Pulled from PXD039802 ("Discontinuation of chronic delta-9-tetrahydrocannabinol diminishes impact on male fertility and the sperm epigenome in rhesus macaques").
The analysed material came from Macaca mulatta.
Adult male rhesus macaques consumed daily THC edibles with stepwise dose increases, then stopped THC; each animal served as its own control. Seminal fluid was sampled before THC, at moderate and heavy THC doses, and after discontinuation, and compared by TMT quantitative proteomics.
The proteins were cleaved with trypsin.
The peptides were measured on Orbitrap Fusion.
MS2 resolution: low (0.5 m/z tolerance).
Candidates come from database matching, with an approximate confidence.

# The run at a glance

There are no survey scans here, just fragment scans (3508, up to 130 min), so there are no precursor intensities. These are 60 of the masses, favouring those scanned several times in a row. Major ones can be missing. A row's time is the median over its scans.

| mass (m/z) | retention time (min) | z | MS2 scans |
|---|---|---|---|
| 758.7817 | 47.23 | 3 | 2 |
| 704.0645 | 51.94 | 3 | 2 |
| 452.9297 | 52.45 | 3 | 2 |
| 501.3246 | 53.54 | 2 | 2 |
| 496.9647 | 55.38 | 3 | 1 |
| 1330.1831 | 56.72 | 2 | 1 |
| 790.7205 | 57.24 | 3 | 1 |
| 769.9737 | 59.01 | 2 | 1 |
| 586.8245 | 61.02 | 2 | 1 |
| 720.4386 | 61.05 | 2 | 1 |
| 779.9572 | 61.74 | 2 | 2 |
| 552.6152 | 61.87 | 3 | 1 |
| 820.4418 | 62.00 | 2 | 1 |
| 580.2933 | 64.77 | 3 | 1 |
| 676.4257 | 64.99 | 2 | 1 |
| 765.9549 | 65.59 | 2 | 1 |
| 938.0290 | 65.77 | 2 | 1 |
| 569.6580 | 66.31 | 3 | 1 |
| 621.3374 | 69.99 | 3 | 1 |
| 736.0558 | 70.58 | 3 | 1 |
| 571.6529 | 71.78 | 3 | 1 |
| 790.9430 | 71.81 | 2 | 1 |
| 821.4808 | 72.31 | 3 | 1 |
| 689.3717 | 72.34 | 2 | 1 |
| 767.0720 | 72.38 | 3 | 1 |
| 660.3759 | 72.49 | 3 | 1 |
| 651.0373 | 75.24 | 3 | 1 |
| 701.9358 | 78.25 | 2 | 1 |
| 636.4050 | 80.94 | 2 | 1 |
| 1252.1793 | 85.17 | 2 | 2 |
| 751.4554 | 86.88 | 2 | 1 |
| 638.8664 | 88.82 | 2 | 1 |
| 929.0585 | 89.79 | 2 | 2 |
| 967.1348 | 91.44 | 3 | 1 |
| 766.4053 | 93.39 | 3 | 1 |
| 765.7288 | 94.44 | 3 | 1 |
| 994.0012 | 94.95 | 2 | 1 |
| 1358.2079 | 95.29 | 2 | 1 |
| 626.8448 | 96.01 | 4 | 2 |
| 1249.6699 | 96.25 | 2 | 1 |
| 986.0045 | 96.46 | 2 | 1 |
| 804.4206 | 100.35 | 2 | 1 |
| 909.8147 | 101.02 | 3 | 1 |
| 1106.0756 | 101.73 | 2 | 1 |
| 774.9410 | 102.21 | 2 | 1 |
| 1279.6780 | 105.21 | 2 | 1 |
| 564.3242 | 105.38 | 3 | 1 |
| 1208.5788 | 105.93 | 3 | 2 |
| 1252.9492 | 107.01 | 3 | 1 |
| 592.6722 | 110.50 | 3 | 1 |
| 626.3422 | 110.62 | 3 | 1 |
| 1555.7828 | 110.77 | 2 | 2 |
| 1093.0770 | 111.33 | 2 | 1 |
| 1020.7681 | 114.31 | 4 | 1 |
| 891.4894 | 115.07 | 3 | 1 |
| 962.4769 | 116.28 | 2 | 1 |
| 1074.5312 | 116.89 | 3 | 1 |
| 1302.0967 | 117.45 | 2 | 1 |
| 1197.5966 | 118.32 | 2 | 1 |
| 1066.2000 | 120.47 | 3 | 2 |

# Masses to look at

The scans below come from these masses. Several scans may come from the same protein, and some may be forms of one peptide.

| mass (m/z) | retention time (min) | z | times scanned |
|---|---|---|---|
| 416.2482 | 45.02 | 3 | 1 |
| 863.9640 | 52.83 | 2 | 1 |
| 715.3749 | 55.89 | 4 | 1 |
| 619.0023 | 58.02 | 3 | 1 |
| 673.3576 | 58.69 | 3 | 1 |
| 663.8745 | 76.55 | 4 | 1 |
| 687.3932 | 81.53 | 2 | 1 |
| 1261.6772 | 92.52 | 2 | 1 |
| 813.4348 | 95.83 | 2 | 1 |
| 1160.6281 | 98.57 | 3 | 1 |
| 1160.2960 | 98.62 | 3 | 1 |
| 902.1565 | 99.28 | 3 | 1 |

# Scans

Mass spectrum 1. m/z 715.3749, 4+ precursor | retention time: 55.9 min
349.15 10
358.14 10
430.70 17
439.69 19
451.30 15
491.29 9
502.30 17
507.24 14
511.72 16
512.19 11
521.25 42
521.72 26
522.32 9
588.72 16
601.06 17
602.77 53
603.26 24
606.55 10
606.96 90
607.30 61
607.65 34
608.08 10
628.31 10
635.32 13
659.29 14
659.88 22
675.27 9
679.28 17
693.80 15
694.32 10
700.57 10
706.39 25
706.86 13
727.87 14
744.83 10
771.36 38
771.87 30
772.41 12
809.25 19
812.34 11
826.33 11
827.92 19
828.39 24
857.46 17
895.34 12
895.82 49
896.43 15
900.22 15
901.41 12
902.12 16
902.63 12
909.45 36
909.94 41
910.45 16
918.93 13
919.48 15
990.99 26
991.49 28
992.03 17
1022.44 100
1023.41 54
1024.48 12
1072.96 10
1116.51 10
Sequences that fit:
#1 (tmtpro)-EGHSYYYISK(tmtpro)PIHQQEDR (confidence 99%)
Annotated peaks:
  1022.44 y8
  606.96 y12^3+
  1023.41 y8 M+1
  602.77 b7^2+
  895.82 b17^3+
  521.25 b6^2+
  771.36 y10^2+
  909.45 y12^2+
  990.99 y13^2+
  827.92 y11^2+
  439.69 b5^2+
  727.87 y9^2+
  659.29 b8^2+
  918.93 b10^2+
  812.34 y6
  628.31 b3
  1072.96 y14^2+
  675.27 y5
  491.29 b2

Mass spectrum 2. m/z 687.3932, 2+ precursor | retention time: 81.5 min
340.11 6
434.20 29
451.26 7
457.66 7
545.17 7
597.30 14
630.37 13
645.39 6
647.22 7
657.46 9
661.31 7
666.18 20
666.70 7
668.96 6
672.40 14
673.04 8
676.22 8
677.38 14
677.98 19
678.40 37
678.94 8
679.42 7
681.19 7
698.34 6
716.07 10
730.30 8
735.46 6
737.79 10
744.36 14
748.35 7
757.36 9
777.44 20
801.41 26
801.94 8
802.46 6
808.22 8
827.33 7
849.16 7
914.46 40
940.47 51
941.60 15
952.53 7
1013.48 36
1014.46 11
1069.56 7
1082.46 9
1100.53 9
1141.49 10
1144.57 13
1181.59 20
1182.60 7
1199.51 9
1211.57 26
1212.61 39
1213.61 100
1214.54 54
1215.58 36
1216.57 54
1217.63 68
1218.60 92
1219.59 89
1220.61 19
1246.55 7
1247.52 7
Sequences that fit:
#1 (tmtpro)-EYFGIVSVR (confidence 99%)
Annotated peaks:
  940.47 y8
  914.46 b5
  678.40 parent-H2O^2+
  1013.48 b6
  434.20 b1
  801.41 b4
  777.44 y7
  1181.59 b8-H2O
  941.60 y8 M+1
  597.30 b2
  744.36 b3
  630.37 y6
  1014.46 b6 M+1
  1082.46 b7-H2O
  1100.53 b7
  1199.51 b8
  1182.60 b8-H2O M+1

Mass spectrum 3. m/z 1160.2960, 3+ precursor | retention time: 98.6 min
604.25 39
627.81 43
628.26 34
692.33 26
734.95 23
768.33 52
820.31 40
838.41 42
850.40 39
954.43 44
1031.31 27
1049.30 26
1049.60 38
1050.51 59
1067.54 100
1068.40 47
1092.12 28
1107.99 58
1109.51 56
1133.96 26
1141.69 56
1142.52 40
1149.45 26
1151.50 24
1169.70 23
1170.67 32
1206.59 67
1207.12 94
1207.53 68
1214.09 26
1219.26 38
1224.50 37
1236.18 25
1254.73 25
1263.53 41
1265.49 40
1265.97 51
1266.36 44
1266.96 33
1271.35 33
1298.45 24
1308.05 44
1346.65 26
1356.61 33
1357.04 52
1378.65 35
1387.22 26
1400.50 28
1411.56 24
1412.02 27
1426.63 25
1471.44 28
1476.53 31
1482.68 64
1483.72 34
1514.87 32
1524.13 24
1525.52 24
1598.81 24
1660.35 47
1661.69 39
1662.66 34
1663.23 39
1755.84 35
Sequences that fit:
#1 (tmtpro)-QGYDVSIPVYSPLSAEVDLPEK(tmtpro)GPGPR (confidence 90%)
Annotated peaks:
  1067.54 b7
  1207.12 y20^2+
  1050.51 b7-NH3
  1141.69 y8
  768.33 b4
  1068.40 b7 M+1
  954.43 b6
  627.81 y9^2+
  1263.53 y21^2+ or b9
  1142.52 y8 M+1
  850.40 b5-NH3
  1755.84 y14
  1356.61 y23^2+
  1254.73 y9
  1426.63 b10
  1524.13 y26^2+
  734.95 y11^2+
  1169.70 b19^2+

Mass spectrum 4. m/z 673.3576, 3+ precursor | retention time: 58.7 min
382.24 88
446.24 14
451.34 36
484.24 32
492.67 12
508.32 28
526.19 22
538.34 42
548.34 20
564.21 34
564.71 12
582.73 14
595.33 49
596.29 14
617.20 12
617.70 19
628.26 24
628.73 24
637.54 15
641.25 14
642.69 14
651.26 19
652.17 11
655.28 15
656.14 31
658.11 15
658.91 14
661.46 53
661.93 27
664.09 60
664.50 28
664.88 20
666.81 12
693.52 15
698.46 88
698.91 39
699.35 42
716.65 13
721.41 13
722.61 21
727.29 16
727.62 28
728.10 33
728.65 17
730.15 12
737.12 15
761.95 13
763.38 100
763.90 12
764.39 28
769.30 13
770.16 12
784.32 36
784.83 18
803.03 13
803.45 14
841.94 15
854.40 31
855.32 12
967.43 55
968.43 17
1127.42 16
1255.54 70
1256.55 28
Sequences that fit:
#1 (tmtpro)-EEYQLC(cam)QPQSK(tmtpro) (confidence 99%)
Annotated peaks:
  763.38 y4
  382.24 y4^2+
  698.46 a3
  1255.54 b7
  967.43 b5
  538.34 y2
  784.32 b10^2+
  451.34 y1
  564.21 b6^2+
  484.24 b5^2+
  854.40 b4
  1256.55 b7 M+1
  628.73 b7^2+
  526.19 y6^2+
  968.43 b5 M+1
  1127.42 b6
  446.24 y5^2+
  582.73 y7^2+
  855.32 b4 M+1

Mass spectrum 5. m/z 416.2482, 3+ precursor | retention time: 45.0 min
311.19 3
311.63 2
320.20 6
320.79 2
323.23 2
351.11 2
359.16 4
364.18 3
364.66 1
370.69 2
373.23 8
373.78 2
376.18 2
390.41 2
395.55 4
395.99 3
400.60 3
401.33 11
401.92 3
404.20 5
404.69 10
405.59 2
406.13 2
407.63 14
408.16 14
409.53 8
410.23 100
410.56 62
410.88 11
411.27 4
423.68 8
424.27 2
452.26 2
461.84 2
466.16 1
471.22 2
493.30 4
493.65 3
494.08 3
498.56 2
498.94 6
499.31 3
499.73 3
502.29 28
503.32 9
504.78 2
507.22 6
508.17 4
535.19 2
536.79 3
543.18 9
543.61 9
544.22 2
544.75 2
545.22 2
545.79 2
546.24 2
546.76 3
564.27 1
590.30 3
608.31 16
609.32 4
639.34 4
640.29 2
Sequences that fit:
#1 (tmtpro)-AMTHTILR (confidence 98%)
Annotated peaks:
  410.23 parent-H2O^3+
  502.29 y4
  608.31 b3
  401.33 y3
  503.32 y4 M+1
  507.22 b2
  609.32 b3 M+1
  639.34 y5
  590.30 b3-H2O
  376.18 b1
  640.29 y5 M+1

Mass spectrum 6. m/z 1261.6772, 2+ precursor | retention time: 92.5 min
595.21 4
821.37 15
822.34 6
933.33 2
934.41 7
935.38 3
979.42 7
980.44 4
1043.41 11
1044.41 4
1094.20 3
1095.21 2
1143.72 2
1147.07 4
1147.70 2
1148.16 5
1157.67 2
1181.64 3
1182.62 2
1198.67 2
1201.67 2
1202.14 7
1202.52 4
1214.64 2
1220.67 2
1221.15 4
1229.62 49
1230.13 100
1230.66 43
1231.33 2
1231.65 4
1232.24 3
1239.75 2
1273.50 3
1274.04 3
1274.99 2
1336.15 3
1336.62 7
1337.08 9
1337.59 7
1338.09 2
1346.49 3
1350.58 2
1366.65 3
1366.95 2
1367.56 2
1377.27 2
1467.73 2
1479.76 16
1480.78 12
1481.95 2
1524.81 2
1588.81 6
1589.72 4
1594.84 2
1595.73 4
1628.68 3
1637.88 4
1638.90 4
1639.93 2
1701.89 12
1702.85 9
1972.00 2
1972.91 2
Sequences that fit:
#1 (tmtpro)-VM(ox)FTEDLK(tmtpro)LPESFDAR (confidence 90%)
Annotated peaks:
  1479.76 y10
  821.37 y7
  1480.78 y10 M+1
  1701.89 b9
  1043.41 b6
  1702.85 b9 M+1
  934.41 y8
  1588.81 b8
  822.34 y7 M+1
  1044.41 b6 M+1
  1589.72 b8 M+1
  595.21 y5
  935.38 y8 M+1
  1366.65 y9
  1594.84 y11
  1972.00 y14
  1972.91 y14 M+1

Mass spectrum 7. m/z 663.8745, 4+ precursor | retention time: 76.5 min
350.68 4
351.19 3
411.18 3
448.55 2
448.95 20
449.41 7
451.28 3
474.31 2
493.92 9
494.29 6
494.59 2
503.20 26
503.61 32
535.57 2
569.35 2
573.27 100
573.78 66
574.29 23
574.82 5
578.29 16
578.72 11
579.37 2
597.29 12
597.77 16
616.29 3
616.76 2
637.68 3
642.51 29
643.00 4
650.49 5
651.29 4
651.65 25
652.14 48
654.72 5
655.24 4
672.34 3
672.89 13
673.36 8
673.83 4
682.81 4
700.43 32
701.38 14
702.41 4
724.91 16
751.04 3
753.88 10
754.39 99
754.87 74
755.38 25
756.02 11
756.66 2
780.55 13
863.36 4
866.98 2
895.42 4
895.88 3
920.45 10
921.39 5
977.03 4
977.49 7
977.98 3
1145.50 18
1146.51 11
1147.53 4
Sequences that fit:
#1 (tmtpro)-HK(tmtpro)LDELYPQGYPESVIR (confidence 95%)
Annotated peaks:
  573.27 y10^2+
  754.39 b7^2+
  652.14 b11^3+
  700.43 y6
  1145.50 y10
  701.38 y6 M+1
  672.89 b6^2+
  1146.51 y10 M+1
  920.45 y8
  921.39 y8 M+1
  654.72 y11^2+
  977.03 b11^2+
  863.36 y7
  350.68 y6^2+
  895.42 b10^2+
  474.31 y4
  866.98 b9^2+

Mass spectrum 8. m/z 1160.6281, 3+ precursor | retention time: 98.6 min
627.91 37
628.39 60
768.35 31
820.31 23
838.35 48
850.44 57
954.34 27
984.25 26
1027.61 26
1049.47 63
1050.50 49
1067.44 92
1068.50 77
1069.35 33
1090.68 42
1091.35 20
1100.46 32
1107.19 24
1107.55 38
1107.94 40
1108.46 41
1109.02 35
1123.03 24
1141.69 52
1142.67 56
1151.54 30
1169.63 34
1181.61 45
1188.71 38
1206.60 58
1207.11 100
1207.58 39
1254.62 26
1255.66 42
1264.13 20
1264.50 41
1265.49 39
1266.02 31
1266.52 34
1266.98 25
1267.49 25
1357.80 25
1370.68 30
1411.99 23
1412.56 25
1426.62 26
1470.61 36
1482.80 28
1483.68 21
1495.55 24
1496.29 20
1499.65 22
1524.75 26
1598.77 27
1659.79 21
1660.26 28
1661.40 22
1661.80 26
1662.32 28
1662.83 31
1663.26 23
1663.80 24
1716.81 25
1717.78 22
Sequences that fit: unidentified

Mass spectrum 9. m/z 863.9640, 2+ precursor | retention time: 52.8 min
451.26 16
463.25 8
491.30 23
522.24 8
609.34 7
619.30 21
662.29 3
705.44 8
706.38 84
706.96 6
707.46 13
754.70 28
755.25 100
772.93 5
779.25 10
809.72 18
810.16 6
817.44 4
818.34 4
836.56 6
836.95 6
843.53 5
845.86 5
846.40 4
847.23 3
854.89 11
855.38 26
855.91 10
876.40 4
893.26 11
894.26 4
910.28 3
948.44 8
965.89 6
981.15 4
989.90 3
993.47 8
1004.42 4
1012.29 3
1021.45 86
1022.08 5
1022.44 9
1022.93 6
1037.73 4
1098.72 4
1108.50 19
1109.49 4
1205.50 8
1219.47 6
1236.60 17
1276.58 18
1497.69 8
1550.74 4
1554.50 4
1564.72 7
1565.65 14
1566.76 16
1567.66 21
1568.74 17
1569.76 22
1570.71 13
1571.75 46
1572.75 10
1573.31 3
Sequences that fit:
#1 (tmtpro)-WQC(cam)NQPSAK(tmtpro) (confidence 99%)
Annotated peaks:
  1021.45 b5
  706.38 y4
  491.30 b1
  619.30 b2
  1108.50 y7
  1276.58 b8
  1236.60 y8
  451.26 y1
  893.26 b4
  854.89 parent-H2O^2+
  779.25 b3
  948.44 y6
  463.25 a1
  993.47 a5
  522.24 y2
  1205.50 b7
  609.34 y3
  1219.47 y8-NH3
  894.26 b4 M+1
  817.44 y5-NH3
  1004.42 b5-NH3
  876.40 b4-NH3
  1109.49 y7 M+1

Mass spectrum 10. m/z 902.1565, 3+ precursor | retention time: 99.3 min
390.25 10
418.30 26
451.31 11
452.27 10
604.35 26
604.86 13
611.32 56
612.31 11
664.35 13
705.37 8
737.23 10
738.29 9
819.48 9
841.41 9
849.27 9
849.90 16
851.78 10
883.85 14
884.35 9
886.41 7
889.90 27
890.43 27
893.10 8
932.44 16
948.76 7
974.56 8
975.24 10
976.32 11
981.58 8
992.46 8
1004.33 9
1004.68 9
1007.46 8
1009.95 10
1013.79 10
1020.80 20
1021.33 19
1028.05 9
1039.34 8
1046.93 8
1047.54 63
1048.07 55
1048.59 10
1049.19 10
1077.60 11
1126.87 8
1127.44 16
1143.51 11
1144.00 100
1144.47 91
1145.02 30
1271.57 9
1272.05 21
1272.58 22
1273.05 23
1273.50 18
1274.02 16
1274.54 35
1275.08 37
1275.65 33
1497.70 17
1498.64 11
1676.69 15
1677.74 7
Sequences that fit:
#1 (tmtpro)-IPYYPEVESDLRIVDC(cam)K(tmtpro) (confidence 98%)
Annotated peaks:
  1144.00 y16^2+
  1047.54 b15^2+
  611.32 y2
  418.30 b1
  604.35 y7^2+
  1497.70 b10
  1127.44 b16^2+
  932.44 y13^2+
  883.85 y12^2+ or b12^2+
  1077.60 y6-NH3
  451.31 y1
  612.31 y2 M+1
  1498.64 b10 M+1
  390.25 a1
  819.48 y11^2+
  841.41 b4
  705.37 y9^2+

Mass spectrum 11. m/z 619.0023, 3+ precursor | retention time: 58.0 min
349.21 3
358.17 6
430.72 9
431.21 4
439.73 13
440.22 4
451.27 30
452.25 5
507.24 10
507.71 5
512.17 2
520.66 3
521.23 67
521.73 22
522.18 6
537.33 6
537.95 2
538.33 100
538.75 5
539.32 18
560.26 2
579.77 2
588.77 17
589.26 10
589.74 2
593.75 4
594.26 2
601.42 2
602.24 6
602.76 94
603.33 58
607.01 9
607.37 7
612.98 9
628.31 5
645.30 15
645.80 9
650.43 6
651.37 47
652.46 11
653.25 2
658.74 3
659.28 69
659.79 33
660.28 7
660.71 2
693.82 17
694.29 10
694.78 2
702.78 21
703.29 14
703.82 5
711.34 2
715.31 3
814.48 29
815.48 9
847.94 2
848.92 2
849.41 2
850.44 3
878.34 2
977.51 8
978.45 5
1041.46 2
Against scan 1, the neutral mass is about 1003.49 Da lighter. Shared peaks include scan 1's b3, b5^2+, b6^2+, b7^2+ and b8^2+.
Sequences that fit:
#1 (tmtpro)-EGHSYYYISK(tmtpro) (confidence 99%)
Annotated peaks:
  538.33 y2
  602.76 b7^2+
  659.28 b8^2+
  521.23 b6^2+
  651.37 y3
  451.27 y1
  814.48 y4
  693.82 b9-H2O^2+
  439.73 b5^2+
  652.46 y3 M+1
  430.72 b5-H2O^2+
  815.48 y4 M+1
  612.98 parent-H2O^3+
  977.51 y5
  358.17 b4^2+
  628.31 b3
  978.45 y5 M+1
  452.25 y1 M+1
  715.31 b4
  711.34 y9^2+
  878.34 b5
  1041.46 b6

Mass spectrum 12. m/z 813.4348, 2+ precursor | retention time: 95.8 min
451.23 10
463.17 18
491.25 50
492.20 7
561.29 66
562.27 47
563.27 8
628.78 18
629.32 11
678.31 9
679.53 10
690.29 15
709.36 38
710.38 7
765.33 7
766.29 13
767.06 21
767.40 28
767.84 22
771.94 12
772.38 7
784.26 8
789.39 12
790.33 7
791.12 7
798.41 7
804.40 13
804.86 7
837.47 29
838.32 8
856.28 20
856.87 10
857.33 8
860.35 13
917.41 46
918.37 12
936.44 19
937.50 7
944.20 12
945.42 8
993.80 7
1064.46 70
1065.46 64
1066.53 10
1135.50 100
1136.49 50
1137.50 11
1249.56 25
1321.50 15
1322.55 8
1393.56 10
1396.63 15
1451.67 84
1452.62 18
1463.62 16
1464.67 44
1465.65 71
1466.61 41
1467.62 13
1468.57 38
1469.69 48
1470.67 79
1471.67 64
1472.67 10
Sequences that fit:
#1 (tmtpro)-WAFGAVEAISDR (confidence 99%)
Annotated peaks:
  1135.50 y11
  1451.67 b11
  1064.46 y10
  561.29 y5
  491.25 b1
  917.41 y9
  709.36 b3
  837.47 b5
  1249.56 b9
  936.44 b6
  1452.62 b11 M+1
  463.17 a1
  690.29 y6
  860.35 y8
  766.29 b4
  804.40 parent-H2O^2+
  789.39 y7
  918.37 y9 M+1
  838.32 b5 M+1
  937.50 b6 M+1
  492.20 b1 M+1
  710.38 b3 M+1
  790.33 y7 M+1
  772.38 y7-NH3

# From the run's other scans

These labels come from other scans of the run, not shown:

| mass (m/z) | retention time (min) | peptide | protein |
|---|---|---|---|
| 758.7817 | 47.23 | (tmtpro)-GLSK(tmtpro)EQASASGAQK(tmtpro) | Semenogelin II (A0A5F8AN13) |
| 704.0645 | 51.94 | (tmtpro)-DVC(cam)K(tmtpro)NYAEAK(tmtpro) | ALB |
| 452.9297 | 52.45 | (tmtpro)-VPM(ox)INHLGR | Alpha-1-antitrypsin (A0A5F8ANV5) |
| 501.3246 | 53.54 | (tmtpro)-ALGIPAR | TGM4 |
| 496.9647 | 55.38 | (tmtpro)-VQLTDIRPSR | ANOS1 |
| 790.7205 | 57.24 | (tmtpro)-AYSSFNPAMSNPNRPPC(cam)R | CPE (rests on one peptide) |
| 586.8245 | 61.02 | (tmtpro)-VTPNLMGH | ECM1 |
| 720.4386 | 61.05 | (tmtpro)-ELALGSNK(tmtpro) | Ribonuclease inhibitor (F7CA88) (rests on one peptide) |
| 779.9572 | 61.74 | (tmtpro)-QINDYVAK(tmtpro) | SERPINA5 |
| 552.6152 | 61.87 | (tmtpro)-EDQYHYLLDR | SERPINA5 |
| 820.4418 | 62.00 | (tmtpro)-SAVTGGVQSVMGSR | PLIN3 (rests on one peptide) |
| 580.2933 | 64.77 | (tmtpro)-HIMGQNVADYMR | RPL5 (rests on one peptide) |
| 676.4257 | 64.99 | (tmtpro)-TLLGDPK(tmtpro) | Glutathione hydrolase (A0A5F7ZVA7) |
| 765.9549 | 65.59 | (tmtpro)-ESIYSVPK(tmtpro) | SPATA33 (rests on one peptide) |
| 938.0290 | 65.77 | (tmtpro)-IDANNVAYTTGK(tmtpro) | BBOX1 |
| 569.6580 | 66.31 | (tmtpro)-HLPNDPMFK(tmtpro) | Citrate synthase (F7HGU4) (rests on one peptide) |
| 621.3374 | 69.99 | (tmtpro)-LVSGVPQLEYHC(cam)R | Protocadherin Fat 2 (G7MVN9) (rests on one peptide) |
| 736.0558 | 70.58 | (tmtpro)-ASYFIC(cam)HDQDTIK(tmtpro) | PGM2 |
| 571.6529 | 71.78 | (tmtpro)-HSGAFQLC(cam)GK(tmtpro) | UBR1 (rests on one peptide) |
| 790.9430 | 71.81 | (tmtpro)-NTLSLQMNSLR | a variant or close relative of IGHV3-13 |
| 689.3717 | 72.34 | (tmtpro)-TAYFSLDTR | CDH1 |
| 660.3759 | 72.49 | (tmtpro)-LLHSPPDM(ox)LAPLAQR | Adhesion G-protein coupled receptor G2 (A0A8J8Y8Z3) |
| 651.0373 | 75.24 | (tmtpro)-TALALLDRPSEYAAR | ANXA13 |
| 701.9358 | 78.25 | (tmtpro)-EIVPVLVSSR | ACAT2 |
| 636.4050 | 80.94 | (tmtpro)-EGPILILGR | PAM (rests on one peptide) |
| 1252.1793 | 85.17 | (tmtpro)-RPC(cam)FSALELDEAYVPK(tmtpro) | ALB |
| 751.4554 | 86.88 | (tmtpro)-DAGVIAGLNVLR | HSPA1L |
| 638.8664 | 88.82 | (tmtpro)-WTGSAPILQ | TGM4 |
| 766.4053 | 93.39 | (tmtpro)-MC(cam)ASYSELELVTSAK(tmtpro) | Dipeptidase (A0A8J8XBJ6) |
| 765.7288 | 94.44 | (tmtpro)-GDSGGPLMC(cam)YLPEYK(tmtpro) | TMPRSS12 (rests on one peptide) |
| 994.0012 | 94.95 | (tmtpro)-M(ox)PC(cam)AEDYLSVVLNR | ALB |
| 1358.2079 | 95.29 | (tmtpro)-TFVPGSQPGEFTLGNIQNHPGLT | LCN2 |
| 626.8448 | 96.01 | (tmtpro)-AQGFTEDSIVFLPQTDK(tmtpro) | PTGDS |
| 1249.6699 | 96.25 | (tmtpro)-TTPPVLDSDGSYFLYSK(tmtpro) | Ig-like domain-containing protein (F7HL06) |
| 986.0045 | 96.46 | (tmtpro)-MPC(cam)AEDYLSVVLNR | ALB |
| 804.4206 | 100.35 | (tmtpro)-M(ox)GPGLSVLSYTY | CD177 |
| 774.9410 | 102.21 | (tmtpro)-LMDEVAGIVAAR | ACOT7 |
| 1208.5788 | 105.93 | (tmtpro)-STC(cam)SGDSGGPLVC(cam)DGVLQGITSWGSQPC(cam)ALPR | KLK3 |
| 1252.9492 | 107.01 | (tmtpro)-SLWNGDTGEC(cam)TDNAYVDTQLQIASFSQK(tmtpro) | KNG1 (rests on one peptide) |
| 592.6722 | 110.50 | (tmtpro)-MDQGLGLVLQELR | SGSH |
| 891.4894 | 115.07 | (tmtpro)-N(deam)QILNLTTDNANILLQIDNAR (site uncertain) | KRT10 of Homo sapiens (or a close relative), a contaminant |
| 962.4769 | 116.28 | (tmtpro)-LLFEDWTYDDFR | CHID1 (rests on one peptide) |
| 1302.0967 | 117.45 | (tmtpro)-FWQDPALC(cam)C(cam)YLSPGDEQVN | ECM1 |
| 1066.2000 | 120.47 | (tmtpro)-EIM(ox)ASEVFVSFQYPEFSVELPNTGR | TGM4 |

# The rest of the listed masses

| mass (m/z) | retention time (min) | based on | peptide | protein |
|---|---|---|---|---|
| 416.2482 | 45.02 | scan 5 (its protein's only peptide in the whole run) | (tmtpro)-AMTHTILR | GGT6 (rests on one peptide) |
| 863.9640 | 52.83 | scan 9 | (tmtpro)-WQC(cam)NQPSAK(tmtpro) | EFNA1 |
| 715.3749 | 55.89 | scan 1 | (tmtpro)-EGHSYYYISK(tmtpro)PIHQQEDR | EFNA1 |
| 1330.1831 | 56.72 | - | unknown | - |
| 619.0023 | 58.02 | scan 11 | (tmtpro)-EGHSYYYISK(tmtpro) | EFNA1 |
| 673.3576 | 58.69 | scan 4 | (tmtpro)-EEYQLC(cam)QPQSK(tmtpro) | EFNA1 |
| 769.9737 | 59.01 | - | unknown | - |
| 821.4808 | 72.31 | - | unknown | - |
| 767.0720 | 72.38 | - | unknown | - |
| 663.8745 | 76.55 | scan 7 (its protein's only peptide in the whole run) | (tmtpro)-HK(tmtpro)LDELYPQGYPESVIR | MSLN (rests on one peptide) |
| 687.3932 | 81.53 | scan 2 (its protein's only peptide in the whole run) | (tmtpro)-EYFGIVSVR | GINM1 (rests on one peptide) |
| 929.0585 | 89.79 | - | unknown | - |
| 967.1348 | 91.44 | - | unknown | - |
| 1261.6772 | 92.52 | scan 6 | (tmtpro)-VM(ox)FTEDLK(tmtpro)LPESFDAR | CTSB |
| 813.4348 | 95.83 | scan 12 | (tmtpro)-WAFGAVEAISDR | CTSB |
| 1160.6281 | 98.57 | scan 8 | unknown | - |
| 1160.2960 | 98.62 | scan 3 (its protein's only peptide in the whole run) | (tmtpro)-QGYDVSIPVYSPLSAEVDLPEK(tmtpro)GPGPR | EXT2 (rests on one peptide) |
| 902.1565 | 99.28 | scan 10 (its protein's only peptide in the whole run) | (tmtpro)-IPYYPEVESDLRIVDC(cam)K(tmtpro) | SPAG11B (rests on one peptide) |
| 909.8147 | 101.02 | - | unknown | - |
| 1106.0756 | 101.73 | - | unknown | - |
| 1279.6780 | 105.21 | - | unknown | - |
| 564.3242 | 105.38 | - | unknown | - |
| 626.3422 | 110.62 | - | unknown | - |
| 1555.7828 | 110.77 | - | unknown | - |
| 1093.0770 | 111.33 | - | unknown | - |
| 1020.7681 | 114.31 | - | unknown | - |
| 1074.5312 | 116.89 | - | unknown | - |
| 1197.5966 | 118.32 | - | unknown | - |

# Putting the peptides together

- Scans 1, 4, 9 and 11: 4 peptides of Ephrin-A1 (EFNA1, A0A5F8AJF3). These scans cover residues 75-85, 90-98 and 122-139 of its 205 residues.
- Scans 6 and 12: 2 peptides of Cathepsin B (CTSB, A0A5F7ZQG5). These scans cover residues 72-87 and 109-120 of its 453 residues.